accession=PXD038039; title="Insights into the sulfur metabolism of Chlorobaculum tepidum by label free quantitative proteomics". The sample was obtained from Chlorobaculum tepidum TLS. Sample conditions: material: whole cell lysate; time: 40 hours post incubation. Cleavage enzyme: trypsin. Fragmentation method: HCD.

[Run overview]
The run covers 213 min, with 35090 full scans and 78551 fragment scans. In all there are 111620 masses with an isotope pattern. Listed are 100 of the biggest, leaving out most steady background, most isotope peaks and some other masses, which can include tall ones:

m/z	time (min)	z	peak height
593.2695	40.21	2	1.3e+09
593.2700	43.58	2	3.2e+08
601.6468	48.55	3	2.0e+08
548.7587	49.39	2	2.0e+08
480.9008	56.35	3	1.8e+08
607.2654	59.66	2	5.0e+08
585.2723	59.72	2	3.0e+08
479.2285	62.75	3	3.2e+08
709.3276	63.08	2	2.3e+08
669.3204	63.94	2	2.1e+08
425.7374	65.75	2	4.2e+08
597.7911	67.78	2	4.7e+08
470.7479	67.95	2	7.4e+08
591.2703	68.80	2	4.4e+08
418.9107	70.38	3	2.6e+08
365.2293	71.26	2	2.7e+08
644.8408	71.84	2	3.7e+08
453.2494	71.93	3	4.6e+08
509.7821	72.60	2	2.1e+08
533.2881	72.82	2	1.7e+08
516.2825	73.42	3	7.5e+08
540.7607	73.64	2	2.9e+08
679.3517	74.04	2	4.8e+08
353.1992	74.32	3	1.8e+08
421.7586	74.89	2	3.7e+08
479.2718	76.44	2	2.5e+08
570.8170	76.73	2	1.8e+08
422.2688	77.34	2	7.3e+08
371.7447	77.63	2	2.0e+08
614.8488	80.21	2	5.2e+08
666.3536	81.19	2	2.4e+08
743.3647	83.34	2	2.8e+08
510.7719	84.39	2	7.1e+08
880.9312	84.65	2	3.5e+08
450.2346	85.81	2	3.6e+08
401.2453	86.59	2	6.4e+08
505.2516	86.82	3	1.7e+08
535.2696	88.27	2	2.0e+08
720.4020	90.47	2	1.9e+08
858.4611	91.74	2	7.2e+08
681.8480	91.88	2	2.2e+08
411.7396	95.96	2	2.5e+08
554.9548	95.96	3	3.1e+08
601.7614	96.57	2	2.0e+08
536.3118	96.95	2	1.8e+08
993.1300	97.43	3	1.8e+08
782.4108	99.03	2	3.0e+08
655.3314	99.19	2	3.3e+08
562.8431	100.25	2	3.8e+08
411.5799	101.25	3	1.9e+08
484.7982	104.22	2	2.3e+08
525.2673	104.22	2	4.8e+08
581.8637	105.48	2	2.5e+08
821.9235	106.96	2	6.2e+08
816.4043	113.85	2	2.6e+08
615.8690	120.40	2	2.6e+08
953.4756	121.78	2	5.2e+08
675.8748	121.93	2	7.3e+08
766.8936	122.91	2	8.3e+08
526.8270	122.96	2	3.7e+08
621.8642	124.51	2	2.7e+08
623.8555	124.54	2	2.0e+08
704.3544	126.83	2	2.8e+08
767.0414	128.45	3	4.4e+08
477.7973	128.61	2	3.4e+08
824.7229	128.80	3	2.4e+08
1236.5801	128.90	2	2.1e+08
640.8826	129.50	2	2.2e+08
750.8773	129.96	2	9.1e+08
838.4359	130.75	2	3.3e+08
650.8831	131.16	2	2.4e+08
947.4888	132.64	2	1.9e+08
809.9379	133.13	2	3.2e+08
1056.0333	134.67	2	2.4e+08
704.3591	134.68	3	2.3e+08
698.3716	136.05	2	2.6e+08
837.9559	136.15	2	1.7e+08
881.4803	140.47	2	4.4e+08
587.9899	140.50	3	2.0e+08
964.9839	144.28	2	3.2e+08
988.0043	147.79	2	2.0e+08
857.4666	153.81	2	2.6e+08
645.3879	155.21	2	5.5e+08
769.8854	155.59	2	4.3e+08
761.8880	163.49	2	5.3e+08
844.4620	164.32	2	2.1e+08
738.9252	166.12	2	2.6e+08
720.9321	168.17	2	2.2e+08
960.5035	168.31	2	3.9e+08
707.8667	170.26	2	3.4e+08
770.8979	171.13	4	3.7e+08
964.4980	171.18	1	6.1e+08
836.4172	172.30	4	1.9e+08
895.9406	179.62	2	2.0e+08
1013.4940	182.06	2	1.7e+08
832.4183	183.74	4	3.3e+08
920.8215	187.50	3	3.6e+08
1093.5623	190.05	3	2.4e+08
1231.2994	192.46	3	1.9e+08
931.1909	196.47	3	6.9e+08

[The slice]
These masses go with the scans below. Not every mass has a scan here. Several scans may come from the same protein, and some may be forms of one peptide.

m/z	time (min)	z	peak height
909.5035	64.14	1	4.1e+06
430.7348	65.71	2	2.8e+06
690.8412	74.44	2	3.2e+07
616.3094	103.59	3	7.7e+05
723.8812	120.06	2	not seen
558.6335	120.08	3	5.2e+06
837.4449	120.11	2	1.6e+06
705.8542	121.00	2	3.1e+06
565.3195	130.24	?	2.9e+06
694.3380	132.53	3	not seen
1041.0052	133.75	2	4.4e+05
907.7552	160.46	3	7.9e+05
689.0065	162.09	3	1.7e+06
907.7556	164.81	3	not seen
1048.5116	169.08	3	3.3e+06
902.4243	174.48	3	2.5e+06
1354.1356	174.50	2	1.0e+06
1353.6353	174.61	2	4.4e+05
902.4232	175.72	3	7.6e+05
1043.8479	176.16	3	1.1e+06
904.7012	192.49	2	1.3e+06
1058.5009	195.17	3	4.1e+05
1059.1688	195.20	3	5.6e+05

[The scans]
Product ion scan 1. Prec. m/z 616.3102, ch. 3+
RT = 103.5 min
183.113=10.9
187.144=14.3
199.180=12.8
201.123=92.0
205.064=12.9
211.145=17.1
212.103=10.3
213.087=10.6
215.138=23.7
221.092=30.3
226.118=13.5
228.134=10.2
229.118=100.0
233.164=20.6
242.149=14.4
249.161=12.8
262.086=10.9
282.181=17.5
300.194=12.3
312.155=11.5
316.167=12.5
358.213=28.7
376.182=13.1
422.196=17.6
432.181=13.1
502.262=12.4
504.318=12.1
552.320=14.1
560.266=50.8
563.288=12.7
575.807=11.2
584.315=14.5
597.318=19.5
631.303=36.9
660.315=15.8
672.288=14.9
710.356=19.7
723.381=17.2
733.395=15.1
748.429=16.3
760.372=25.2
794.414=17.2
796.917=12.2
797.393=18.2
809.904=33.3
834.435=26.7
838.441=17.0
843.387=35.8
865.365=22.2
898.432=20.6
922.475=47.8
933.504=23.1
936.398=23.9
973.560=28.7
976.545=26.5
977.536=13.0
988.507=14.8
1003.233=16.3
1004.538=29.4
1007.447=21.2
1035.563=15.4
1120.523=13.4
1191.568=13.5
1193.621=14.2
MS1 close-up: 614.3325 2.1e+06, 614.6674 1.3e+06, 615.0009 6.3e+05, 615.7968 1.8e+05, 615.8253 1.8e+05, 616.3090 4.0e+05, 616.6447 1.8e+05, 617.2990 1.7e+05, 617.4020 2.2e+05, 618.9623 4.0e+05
Sequence: unknown

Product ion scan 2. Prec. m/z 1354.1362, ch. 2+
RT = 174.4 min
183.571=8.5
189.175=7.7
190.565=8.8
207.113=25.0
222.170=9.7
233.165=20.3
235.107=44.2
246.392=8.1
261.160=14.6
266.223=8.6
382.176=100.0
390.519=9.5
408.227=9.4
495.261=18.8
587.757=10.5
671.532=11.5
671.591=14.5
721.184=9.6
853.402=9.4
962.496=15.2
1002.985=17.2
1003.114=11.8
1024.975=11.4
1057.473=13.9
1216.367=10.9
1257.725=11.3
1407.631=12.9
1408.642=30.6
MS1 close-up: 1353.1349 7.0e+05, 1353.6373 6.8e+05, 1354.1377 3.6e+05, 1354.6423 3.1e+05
Sequence: no reliable match

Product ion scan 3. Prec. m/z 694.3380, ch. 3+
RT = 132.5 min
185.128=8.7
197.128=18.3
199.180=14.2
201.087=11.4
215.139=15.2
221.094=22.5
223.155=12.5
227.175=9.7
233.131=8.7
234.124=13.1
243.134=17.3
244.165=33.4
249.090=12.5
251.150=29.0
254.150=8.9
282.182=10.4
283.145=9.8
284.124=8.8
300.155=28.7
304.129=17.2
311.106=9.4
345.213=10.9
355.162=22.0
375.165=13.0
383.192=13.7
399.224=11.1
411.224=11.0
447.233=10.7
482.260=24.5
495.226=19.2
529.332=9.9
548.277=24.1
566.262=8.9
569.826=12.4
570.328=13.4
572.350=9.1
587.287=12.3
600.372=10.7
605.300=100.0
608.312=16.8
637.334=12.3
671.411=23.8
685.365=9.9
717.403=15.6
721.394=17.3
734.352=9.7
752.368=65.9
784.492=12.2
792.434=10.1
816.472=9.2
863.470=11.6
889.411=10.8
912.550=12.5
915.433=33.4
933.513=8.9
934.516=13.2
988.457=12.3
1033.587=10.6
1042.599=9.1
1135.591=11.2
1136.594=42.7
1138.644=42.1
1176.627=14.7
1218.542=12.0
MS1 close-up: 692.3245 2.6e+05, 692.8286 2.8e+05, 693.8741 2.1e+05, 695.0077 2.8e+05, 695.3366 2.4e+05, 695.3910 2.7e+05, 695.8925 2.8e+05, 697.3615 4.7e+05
Sequence: ILAYM(ox)IAASSEYFGTNTGR [firm, 99%]
Protein: DUF4136 domain-containing protein (CT1157, Q8KD97)
Annotated peaks: 605.300 = y6, 752.368 = y7, 915.433 = y8, 548.277 = y5, 495.226 = LAYM(ox) internal, 721.394 = b6, 608.312 = b5, 199.180 = a2, 587.287 = y6-18, 1218.542 = y11, 863.470 = b8, 447.233 = y4, 792.434 = b7, 734.352 = y7-18, 227.175 = b2, 566.262 = y10^2

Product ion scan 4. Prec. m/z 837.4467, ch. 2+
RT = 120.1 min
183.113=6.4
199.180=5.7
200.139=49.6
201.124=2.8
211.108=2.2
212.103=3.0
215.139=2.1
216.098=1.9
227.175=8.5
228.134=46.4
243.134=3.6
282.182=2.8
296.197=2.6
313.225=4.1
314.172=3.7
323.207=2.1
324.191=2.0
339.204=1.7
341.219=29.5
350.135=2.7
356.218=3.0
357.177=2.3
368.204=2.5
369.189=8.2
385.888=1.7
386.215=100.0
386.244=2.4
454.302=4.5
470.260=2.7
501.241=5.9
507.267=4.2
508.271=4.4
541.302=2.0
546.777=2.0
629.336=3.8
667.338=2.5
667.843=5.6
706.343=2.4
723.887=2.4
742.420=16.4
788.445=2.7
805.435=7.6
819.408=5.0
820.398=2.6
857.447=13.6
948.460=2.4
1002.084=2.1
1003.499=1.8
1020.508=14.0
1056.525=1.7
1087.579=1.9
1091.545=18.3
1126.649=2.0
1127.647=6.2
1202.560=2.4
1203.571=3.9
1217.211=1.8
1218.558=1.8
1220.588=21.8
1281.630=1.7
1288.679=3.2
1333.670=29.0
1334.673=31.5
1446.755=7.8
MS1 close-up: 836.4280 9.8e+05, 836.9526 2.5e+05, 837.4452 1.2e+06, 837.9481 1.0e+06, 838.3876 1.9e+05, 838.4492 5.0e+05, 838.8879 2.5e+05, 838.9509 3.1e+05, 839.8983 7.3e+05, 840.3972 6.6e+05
Sequence: NLILEAYDLKDPNR [firm, 99%]
Protein: DUF4136 domain-containing protein (CT1157, Q8KD97)
Annotated peaks: 386.215 = y3, 200.139 = a2, 228.134 = b2, 1334.673 = y11 M+1, 341.219 = b3, 1333.670 = y11, 1220.588 = y10, 1091.545 = y9, 742.420 = y6, 1020.508 = y8, 857.447 = y7, 227.175 = LI internal, 369.189 = y3-17, 1446.755 = y12, 501.241 = y4, 199.180 = LI-28 internal, 454.302 = b4, 313.225 = a3, 1203.571 = y10-17, 629.336 = y5, 314.172 = LEA internal, 243.134 = LE internal, 1288.679 = b11, 356.218 = ILE internal, 212.103 = PN internal, 350.135 = AYD internal, 368.204 = y3-18, 667.338 = y11^2, 723.887 = y12^2, 211.108 = b2-17, 215.139 = LE-28 internal, 323.207 = b3-18, 324.191 = b3-17

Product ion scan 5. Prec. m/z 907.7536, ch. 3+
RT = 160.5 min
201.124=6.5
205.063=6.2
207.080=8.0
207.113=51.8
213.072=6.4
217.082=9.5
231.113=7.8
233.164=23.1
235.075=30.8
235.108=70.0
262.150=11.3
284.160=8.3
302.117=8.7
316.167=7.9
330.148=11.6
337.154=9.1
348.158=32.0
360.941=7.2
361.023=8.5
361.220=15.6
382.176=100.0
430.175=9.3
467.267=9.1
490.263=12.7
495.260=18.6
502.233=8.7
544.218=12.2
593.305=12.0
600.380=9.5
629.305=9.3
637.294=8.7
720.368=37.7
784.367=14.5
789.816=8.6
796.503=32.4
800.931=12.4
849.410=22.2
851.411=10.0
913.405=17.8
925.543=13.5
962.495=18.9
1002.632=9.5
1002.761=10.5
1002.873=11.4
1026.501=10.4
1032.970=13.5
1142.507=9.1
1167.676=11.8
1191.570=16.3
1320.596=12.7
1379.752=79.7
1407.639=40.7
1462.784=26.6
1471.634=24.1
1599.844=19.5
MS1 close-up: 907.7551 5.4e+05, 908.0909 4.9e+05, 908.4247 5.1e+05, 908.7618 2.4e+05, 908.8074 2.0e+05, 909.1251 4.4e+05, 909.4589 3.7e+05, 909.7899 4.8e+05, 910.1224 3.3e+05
Sequence: SFFIVPGM(ox)QNLSENDLEFM(ox)EVSR [firm, 99%]
Protein: DUF4136 domain-containing protein (CT1157, Q8KD97)
Annotated peaks: 382.176 = b3, 235.108 = b2, 207.113 = a2, 1407.639 = y12-64, 720.368 = y6-64, 1471.634 = y12, 849.410 = y7-64, 962.495 = y8-64, 495.260 = b4, 913.405 = y7, 1191.570 = y10-64, 361.220 = y3, 784.367 = y6, 490.263 = y4, 544.218 = PGM(ox)QN internal, 262.150 = y2, 1026.501 = y8, 430.175 = PGM(ox)Q internal, 467.267 = a4, 302.117 = PGM(ox) internal, 637.294 = y5

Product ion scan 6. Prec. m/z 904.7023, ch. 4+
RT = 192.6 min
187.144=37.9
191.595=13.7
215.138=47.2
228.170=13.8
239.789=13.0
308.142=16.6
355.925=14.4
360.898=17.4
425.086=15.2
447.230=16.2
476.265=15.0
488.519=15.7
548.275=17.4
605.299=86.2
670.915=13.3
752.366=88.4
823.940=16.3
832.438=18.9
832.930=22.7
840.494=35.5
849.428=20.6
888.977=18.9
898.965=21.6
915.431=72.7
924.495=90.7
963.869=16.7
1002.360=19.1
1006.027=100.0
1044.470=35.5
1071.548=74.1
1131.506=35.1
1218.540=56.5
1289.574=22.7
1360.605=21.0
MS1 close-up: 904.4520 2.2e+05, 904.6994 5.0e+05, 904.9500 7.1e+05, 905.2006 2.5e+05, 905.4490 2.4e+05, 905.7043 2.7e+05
Sequence: TIVKSEGSYSDLNRILAYMIAASSEYFGTNTGR selected as M+1 [firm, 99%]
Protein: DUF4136 domain-containing protein (CT1157, Q8KD97)
Annotated peaks: 1006.027 = b18^2, 924.495 = b17^2, 752.366 = y7, 605.299 = y6, 1071.548 = b19^2, 915.431 = y8, 1218.540 = y11, 215.138 = b2, 187.144 = a2, 1044.470 = y9, 1131.506 = y10, 1289.574 = y12, 1360.605 = y13, 888.977 = b16^2, 832.438 = b15^2, 548.275 = y5, 447.230 = y4, 228.170 = VK internal

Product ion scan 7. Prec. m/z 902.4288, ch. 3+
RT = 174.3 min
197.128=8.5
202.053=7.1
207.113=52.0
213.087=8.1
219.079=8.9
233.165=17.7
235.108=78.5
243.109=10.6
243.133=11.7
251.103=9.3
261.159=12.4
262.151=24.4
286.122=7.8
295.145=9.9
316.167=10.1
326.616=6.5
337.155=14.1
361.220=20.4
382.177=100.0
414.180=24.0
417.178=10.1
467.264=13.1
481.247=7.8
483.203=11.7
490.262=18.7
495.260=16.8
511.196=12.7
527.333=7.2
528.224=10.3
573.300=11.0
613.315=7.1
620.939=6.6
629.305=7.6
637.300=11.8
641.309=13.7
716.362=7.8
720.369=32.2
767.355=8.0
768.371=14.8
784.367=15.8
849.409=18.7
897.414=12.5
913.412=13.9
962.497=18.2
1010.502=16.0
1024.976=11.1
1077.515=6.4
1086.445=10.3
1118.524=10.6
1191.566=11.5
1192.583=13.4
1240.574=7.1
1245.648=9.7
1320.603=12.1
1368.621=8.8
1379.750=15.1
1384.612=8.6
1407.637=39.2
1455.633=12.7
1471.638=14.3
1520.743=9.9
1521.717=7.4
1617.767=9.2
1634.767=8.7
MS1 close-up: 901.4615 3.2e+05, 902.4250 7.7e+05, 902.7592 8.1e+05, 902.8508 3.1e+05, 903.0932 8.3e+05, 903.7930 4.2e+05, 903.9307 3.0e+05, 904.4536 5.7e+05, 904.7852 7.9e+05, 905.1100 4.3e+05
Relative to scan 5, the neutral mass is about 15.97 Da lighter. Recurring here: that scan's b2, b3, b4, y2, y3 and y4. Moved by the same mass: scan 5's y7 to 897.414, y12 to 1455.633.
Sequence: SFFIVPGM(ox)QNLSENDLEFMEVSR [tentative, 55%]; alternatively SFFIVPGMQNLSENDLEFM(ox)EVSR [tentative, 45%]
The peaks do not settle the modification site.
Protein: DUF4136 domain-containing protein (CT1157, Q8KD97)
Annotated peaks (first sequence): 382.177 = b3, 235.108 = b2, 207.113 = a2, 262.151 = y2, 361.220 = y3, 490.262 = y4, 495.260 = b4, 1010.502 = y8, 768.371 = y6, 467.264 = a4, 1455.633 = y12, 897.414 = y7, 1368.621 = y11

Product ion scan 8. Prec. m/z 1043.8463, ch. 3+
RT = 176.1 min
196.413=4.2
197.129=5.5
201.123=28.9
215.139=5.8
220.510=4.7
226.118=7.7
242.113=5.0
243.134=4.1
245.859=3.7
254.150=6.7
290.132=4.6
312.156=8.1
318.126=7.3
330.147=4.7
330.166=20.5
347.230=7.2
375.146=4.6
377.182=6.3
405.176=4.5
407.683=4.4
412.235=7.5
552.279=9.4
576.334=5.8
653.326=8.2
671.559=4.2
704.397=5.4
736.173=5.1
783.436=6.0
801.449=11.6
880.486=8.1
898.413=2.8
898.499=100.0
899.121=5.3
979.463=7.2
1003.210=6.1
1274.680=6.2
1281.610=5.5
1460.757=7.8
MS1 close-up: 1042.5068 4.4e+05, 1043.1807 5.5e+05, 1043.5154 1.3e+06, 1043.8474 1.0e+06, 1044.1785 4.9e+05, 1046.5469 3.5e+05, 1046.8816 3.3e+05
Sequence: TVEISPGYSYPVGWMWFTQPPQTQTVK selected as M+2 [good, 90%]
Protein: DUF4136 domain-containing protein (CT1157, Q8KD97)
Annotated peaks: 898.499 = y8, 201.123 = b2, 330.166 = b3, 801.449 = y7, 552.279 = PPQTQ internal, 653.326 = PPQTQT internal, 880.486 = y8-18, 312.156 = b3-18, 1460.757 = y12, 226.118 = QP internal, 318.126 = WM internal, 347.230 = y3, 254.150 = PVG internal, 377.182 = FTQ internal, 1274.680 = y11, 783.436 = y7-18, 576.334 = y5, 215.139 = EI-28 internal, 197.129 = PV internal, 704.397 = y6, 242.113 = SPG internal, 290.132 = WM-28 internal, 405.176 = SPGY internal, 243.134 = EI internal

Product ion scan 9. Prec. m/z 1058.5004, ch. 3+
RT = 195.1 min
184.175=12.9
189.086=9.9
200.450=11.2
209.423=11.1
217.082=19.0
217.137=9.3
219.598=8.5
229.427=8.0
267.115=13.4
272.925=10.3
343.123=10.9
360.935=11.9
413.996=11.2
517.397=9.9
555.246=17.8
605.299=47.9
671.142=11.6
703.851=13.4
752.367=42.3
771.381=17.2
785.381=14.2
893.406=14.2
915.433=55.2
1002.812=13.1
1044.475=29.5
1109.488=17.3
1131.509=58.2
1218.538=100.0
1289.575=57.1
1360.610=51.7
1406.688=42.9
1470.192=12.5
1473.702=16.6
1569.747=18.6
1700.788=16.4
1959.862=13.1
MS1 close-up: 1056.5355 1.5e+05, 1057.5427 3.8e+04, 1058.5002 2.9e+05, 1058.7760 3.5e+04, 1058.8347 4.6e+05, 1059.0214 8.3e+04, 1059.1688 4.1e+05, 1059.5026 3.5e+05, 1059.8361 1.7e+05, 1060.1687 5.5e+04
Against scan 3, the neutral mass is about 1092.49 Da heavier. Shared peaks include scan 3's y6, y7, y8 and y11. Moved by the same mass: that scan's b5 to 1700.788 (b15 here).
Sequence: SEGSYSDLNRILAYMIAASSEYFGTNTGR [good, 90%]
Protein: DUF4136 domain-containing protein (CT1157, Q8KD97)
Annotated peaks: 1218.538 = y11, 1131.509 = y10, 1289.575 = y12, 915.433 = y8, 1360.610 = y13, 605.299 = y6, 1406.688 = b13, 752.367 = y7, 1044.475 = y9, 217.082 = b2, 1569.747 = b14, 555.246 = b10^2, 1109.488 = b10, 1473.702 = y14, 1700.788 = b15, 785.381 = b14^2, 703.851 = b13^2, 1470.192 = y27-18^2, 343.123 = b4-18, 189.086 = a2

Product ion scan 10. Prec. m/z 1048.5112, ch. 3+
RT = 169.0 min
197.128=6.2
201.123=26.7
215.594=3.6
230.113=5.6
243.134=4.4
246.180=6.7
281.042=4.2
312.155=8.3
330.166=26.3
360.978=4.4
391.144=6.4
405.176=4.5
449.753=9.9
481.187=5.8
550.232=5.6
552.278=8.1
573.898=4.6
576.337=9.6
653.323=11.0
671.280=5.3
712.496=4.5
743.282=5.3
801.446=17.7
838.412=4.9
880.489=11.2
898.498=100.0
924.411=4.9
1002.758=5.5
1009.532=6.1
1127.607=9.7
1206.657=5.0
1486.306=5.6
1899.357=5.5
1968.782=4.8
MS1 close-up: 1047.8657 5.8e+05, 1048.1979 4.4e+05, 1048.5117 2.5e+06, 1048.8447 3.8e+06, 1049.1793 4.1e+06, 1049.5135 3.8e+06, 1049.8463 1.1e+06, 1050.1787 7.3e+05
Sequence: TVEISPGYSYPVGWM(ox)WFTQPPQTQTVK [good, 90%]
Protein: DUF4136 domain-containing protein (CT1157, Q8KD97)
Annotated peaks: 898.498 = y8, 201.123 = b2, 330.166 = b3, 801.446 = y7, 880.489 = y8-18, 653.323 = PPQTQT internal, 449.753 = y8^2, 1127.607 = y10, 576.337 = y5, 312.155 = b3-18, 552.278 = PPQTQ internal, 246.180 = y2, 391.144 = GWM(ox) internal, 197.128 = PV internal, 1009.532 = y9-17, 481.187 = M(ox)WF internal, 230.113 = TQ internal, 405.176 = SPGY internal, 243.134 = EI internal

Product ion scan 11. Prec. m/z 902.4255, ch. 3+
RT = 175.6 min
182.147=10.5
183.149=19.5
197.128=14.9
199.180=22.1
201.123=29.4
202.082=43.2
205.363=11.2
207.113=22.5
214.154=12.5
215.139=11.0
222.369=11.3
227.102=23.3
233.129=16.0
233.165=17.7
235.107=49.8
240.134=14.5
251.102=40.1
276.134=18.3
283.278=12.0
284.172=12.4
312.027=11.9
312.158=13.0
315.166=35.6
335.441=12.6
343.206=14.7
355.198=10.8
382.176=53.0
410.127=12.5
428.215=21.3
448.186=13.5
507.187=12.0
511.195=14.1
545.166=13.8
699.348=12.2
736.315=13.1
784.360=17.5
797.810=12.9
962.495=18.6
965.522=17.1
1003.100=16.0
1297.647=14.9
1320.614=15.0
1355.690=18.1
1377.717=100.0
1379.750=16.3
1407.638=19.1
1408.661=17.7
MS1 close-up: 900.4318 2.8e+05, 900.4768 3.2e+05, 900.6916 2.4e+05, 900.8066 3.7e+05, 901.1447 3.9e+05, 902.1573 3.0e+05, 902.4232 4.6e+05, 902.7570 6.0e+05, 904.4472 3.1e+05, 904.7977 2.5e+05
Compared with scan 5, the neutral mass is about 15.98 Da lighter. The peaks in common include that scan's b2, b3 and y6.
Sequence: SFFIVPGMQNLSENDLEFM(ox)EVSR [tentative, 60%]
Protein: DUF4136 domain-containing protein (CT1157, Q8KD97), if the peptide is right
Annotated peaks: 382.176 = b3, 235.107 = b2, 207.113 = a2, 1407.638 = y12-64, 962.495 = y8-64, 784.360 = y6, 1320.614 = y11-64, 343.206 = y3-18, 736.315 = y12^2

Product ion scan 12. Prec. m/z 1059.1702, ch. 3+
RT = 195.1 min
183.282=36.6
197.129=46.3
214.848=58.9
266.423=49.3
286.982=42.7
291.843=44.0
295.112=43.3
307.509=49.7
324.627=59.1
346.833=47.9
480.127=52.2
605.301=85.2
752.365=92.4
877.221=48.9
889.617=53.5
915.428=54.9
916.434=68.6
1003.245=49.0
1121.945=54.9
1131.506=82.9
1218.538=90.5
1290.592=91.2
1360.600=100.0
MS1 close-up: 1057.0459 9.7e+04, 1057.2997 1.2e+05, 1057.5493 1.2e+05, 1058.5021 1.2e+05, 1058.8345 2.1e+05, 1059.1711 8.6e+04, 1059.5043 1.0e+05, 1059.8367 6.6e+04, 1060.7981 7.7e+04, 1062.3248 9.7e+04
Sequence: SEGSYSDLNRILAYMIAASSEYFGTNTGR selected as M+2 [tentative, 60%]
Protein: DUF4136 domain-containing protein (CT1157, Q8KD97), if the peptide is right
Annotated peaks: 1360.600 = y13, 752.365 = y7, 1218.538 = y11, 605.301 = y6, 1131.506 = y10, 916.434 = y8 M+1, 915.428 = y8

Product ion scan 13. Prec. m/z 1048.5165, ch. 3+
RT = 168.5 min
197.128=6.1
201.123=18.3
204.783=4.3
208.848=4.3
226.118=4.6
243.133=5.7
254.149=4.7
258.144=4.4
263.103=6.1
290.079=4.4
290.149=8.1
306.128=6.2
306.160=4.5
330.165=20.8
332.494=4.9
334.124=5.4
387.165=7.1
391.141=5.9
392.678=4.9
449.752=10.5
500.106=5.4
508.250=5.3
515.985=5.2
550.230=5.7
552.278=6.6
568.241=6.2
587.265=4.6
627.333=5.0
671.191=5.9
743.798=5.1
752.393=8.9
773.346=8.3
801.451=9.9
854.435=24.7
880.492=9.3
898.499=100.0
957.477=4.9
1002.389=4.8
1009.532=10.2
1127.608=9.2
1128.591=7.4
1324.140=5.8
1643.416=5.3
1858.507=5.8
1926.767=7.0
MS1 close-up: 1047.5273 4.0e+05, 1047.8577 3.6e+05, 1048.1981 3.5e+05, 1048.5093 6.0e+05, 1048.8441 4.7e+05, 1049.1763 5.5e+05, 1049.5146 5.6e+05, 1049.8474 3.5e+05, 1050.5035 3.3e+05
Same precursor as scan 10. Recurring here: scan 10's b2, b3, y7, y8, y8^2 and y10.
Sequence: TVEISPGYSYPVGWM(ox)WFTQPPQTQTVK [tentative, 60%]
Protein: DUF4136 domain-containing protein (CT1157, Q8KD97), if the peptide is right
Annotated peaks: 898.499 = y8, 330.165 = b3, 201.123 = b2, 449.752 = y8^2, 1009.532 = y9-17, 801.451 = y7, 880.492 = y8-18, 1127.608 = y10, 773.346 = PVGWM(ox)W internal, 552.278 = PPQTQ internal, 568.241 = PGYSY internal, 306.128 = WM(ox)-28 internal, 197.128 = PV internal, 391.141 = GWM(ox) internal, 243.133 = EI internal, 334.124 = WM(ox) internal, 627.333 = b6, 254.149 = PVG internal, 226.118 = QP internal, 587.265 = PVGWM(ox) internal

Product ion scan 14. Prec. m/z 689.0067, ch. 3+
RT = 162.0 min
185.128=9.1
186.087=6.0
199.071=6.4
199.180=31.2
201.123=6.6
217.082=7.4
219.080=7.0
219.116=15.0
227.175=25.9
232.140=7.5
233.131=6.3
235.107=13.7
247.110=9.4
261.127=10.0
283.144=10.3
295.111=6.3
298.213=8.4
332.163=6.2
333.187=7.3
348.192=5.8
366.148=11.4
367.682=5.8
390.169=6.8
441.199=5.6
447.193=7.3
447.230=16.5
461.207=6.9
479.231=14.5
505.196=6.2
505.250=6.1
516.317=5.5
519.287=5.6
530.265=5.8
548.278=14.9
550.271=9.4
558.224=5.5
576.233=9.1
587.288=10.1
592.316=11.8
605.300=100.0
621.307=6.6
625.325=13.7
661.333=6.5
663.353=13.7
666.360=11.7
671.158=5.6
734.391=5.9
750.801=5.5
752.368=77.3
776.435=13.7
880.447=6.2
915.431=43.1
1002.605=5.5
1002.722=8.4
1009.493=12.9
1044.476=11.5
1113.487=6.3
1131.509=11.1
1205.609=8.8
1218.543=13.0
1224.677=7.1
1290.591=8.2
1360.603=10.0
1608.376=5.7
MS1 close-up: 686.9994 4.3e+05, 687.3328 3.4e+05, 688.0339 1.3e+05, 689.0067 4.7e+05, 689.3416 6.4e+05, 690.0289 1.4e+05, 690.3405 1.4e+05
Relative to scan 3, the neutral mass is about 15.99 Da lighter. Shared peaks include that scan's b2, y4, y5, y6, y7, y8 and y11. Shifted by that mass: scan 3's b5 to 592.316, b7 to 776.435.
Sequence: ILAYMIAASSEYFGTNTGR [firm, 99%]
Protein: DUF4136 domain-containing protein (CT1157, Q8KD97)
Annotated peaks: 605.300 = y6, 752.368 = y7, 915.431 = y8, 199.180 = a2, 227.175 = b2, 447.230 = y4, 548.278 = y5, 479.231 = LAYM internal, 235.107 = AY internal, 776.435 = b7, 1218.543 = y11, 592.316 = b5, 1044.476 = y9, 366.148 = AYM internal, 1131.509 = y10, 587.288 = y6-18, 1360.603 = y13, 185.128 = LA internal, 298.213 = b3, 232.140 = y2, 217.082 = SE internal, 333.187 = y3, 199.071 = SE-18 internal, 1113.487 = y10-18, 295.111 = YM internal, 367.682 = y7-18^2, 530.265 = y5-18, 348.192 = LAY internal

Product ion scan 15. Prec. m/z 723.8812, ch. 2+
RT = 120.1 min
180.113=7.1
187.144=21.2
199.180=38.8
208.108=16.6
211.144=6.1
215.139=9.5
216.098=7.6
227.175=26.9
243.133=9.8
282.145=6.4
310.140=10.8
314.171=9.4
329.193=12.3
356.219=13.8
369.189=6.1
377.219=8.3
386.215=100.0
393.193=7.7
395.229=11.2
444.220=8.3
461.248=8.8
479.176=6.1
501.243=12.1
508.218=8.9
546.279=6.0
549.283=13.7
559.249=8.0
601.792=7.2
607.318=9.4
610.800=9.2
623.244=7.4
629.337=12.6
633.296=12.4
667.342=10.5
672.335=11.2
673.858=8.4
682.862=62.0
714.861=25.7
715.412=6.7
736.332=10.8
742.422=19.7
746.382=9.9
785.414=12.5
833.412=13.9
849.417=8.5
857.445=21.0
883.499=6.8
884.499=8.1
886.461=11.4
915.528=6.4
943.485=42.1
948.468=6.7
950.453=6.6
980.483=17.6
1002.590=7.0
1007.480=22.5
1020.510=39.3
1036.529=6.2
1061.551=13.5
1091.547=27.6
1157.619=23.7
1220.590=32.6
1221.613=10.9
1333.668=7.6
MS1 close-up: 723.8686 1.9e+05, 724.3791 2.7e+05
Against scan 4, this peptide measures about 227.13 Da lighter. The peaks in common include that scan's y5, y6, y7, y8, y9, y10, y11 and y11^2. Moved by the same mass: scan 4's b4 to 227.175 (b2 here), b11 to 1061.551 (b9 here).
Sequence: ILEAYDLKDPNR [firm, 99%]
Protein: DUF4136 domain-containing protein (CT1157, Q8KD97)
Annotated peaks: 386.215 = y3, 1020.510 = y8, 199.180 = a2, 1220.590 = y10, 1091.547 = y9, 227.175 = b2, 857.445 = y7, 742.422 = y6, 356.219 = b3, 1061.551 = b9, 629.337 = y5, 501.243 = y4, 667.342 = y11^2, 243.133 = LE internal, 215.139 = LE-28 internal, 314.171 = LEA internal, 610.800 = y10^2, 1333.668 = y11, 601.792 = y10-18^2, 369.189 = y3-17, 479.176 = EAYD internal, 546.279 = y9^2

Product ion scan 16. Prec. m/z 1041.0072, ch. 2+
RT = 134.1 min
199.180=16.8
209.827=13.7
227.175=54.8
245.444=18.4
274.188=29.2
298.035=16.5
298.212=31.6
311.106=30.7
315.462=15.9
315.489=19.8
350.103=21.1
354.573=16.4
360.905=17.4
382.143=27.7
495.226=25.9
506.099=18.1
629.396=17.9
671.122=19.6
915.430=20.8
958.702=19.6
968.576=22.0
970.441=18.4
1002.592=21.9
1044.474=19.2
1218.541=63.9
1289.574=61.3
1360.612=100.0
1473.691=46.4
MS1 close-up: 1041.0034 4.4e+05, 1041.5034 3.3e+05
The same neutral mass as scan 3, in a different charge state, but 2 min later. The peaks in common include scan 3's b2, y8 and y11.
Sequence: ILAYM(ox)IAASSEYFGTNTGR [good, 90%]
Protein: DUF4136 domain-containing protein (CT1157, Q8KD97)
Annotated peaks: 1360.612 = y13, 1218.541 = y11, 1289.574 = y12, 227.175 = b2, 1473.691 = y14, 298.212 = b3, 311.106 = YM(ox) internal, 382.143 = AYM(ox) internal, 495.226 = LAYM(ox) internal, 915.430 = y8, 1044.474 = y9, 199.180 = a2

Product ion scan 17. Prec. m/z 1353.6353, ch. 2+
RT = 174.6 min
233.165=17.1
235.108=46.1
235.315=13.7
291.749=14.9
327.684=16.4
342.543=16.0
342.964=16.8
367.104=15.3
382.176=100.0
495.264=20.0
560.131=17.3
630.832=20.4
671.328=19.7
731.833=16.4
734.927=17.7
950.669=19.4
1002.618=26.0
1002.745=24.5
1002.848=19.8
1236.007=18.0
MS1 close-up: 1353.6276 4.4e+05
Sequence: not identified

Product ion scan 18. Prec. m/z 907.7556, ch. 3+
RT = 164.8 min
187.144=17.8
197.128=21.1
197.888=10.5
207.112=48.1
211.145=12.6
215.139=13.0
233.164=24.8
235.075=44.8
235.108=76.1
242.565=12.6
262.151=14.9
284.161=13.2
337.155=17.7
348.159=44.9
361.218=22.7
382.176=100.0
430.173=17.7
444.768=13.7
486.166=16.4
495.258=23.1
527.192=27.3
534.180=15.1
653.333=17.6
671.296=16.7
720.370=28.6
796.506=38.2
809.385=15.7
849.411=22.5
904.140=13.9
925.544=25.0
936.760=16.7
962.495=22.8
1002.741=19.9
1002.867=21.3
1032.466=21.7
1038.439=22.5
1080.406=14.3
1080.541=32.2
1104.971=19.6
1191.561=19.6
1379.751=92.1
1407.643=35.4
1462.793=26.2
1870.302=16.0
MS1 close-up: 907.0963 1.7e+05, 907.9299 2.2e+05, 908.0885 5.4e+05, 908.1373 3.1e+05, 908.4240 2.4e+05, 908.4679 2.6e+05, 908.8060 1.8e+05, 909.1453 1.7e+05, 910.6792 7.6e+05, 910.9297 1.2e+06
Same precursor as scan 5, but 4 min later. Recurring here: that scan's b2, b3, b4, y2 and y3.
Sequence: SFFIVPGM(ox)QNLSENDLEFM(ox)EVSR [tentative, 60%]
Protein: DUF4136 domain-containing protein (CT1157, Q8KD97), if the peptide is right
Annotated peaks: 382.176 = b3, 235.108 = b2, 207.112 = a2, 1407.643 = y12-64, 720.370 = y6-64, 495.258 = b4, 962.495 = y8-64, 361.218 = y3, 849.411 = y7-64, 1191.561 = y10-64, 430.173 = PGM(ox)Q internal, 262.151 = y2

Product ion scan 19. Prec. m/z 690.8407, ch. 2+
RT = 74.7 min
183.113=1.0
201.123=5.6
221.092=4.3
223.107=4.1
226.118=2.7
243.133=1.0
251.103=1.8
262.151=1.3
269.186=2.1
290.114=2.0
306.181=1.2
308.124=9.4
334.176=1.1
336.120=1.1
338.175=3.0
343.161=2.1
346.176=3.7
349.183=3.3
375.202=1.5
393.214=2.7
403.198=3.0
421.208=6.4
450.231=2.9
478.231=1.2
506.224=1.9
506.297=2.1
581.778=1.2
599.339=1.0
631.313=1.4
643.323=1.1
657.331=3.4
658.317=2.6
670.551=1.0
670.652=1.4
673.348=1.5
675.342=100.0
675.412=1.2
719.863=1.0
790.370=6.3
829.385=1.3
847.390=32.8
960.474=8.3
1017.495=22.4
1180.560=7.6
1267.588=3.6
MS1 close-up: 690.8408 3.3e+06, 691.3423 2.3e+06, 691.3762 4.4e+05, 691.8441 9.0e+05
Sequence: LSYGIGDPQTSSR [firm, 99%]
Protein: DUF4136 domain-containing protein (CT1157, Q8KD97)
Annotated peaks: 675.342 = y6, 847.390 = y8, 1017.495 = y10, 308.124 = SYG internal, 960.474 = y9, 1180.560 = y11, 421.208 = b4, 790.370 = y7, 201.123 = b2, 221.092 = YG internal, 223.107 = SY-28 internal, 346.176 = b3-18, 1267.588 = y12, 657.331 = y6-18, 349.183 = y3, 338.175 = y6^2, 403.198 = b4-18, 450.231 = y4, 393.214 = a4, 226.118 = PQ internal, 658.317 = y6-17, 343.161 = GIGD internal, 290.114 = SYG-18 internal, 251.103 = SY internal, 829.385 = y8-18, 262.151 = y2, 581.778 = y11-18^2, 334.176 = YGI internal, 183.113 = b2-18

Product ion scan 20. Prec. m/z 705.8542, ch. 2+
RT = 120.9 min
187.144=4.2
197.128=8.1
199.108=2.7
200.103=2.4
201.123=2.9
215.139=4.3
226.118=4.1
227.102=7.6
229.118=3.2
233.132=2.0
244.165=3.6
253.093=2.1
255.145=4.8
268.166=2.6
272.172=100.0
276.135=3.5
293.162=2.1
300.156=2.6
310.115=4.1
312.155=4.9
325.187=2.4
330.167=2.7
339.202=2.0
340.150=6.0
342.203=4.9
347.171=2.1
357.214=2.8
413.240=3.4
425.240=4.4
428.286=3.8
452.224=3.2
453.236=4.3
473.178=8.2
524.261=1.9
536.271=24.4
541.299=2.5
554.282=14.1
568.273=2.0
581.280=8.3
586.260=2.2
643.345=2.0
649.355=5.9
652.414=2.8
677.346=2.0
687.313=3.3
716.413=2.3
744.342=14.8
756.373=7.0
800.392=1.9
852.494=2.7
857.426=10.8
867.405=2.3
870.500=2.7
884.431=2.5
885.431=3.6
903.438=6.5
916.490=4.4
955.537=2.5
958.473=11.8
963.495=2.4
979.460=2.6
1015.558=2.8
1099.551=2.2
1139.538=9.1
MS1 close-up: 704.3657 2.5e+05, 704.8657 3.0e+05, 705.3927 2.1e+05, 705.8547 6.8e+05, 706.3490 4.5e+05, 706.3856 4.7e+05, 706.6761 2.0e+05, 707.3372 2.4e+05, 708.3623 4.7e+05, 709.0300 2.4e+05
Sequence: (pyro)-QIDLTIYGHDPR [firm, 99%]
Protein: DUF4136 domain-containing protein (CT1157, Q8KD97)
Annotated peaks: 272.172 = y2, 536.271 = b5-18, 744.342 = y6, 554.282 = b5, 958.473 = y8, 857.426 = y7, 1139.538 = b10, 581.280 = y5, 473.178 = YGHD internal, 197.128 = a2, 340.150 = b3, 649.355 = b6-18, 312.155 = a3, 342.203 = IDL internal, 255.145 = y2-17, 425.240 = a4, 215.139 = LT internal, 453.236 = b4, 187.144 = LT-28 internal, 310.115 = GHD internal, 229.118 = ID internal, 201.123 = ID-28 internal, 330.167 = DLT internal, 253.093 = HD internal, 524.261 = y4
Apparently also in the isolation window: GIPEVAEPIM(ox)IAR [z=2] - 268.166 = b3, 716.413 = y6, 916.490 = y8, 1015.558 = y9

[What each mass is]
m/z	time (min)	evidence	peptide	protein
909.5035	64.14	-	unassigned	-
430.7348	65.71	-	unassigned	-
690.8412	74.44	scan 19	LSYGIGDPQTSSR	DUF4136 domain-containing protein (Q8KD97)
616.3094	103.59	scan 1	unassigned	-
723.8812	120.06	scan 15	ILEAYDLKDPNR	DUF4136 domain-containing protein (Q8KD97)
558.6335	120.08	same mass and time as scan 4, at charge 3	NLILEAYDLKDPNR	DUF4136 domain-containing protein (Q8KD97)
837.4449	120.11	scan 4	NLILEAYDLKDPNR	DUF4136 domain-containing protein (Q8KD97)
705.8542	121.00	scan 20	(pyro)-QIDLTIYGHDPR	DUF4136 domain-containing protein (Q8KD97)
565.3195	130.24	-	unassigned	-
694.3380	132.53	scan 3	ILAYM(ox)IAASSEYFGTNTGR	DUF4136 domain-containing protein (Q8KD97)
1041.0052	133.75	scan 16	ILAYM(ox)IAASSEYFGTNTGR	DUF4136 domain-containing protein (Q8KD97)
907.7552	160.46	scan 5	SFFIVPGM(ox)QNLSENDLEFM(ox)EVSR	DUF4136 domain-containing protein (Q8KD97)
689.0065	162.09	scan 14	ILAYMIAASSEYFGTNTGR	DUF4136 domain-containing protein (Q8KD97)
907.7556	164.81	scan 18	SFFIVPGM(ox)QNLSENDLEFM(ox)EVSR (uncertain)	DUF4136 domain-containing protein (Q8KD97), if the peptide is right
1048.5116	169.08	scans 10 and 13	TVEISPGYSYPVGWM(ox)WFTQPPQTQTVK	DUF4136 domain-containing protein (Q8KD97)
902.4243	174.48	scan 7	SFFIVPGM(ox)QNLSENDLEFMEVSR (site uncertain)	DUF4136 domain-containing protein (Q8KD97)
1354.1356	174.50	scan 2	unassigned	-
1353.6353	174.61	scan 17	unassigned	-
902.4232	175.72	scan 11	SFFIVPGMQNLSENDLEFM(ox)EVSR (uncertain)	DUF4136 domain-containing protein (Q8KD97), if the peptide is right
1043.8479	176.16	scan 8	TVEISPGYSYPVGWMWFTQPPQTQTVK selected as M+2	DUF4136 domain-containing protein (Q8KD97)
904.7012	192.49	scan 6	TIVKSEGSYSDLNRILAYMIAASSEYFGTNTGR selected as M+1	DUF4136 domain-containing protein (Q8KD97)
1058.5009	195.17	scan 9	SEGSYSDLNRILAYMIAASSEYFGTNTGR	DUF4136 domain-containing protein (Q8KD97)
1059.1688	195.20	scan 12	SEGSYSDLNRILAYMIAASSEYFGTNTGR selected as M+2 (uncertain)	DUF4136 domain-containing protein (Q8KD97), if the peptide is right

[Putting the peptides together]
- Scans 3, 4, 5, 6, 7, 8, 9, 10, 14, 15, 16, 19 and 20: 9 peptides of DUF4136 domain-containing protein (CT1157, Q8KD97). These scans cover residues 62-84, 110-149, 156-169 and 176-220 of its 226 residues. Scans 11, 12, 13 and 18 may belong here too.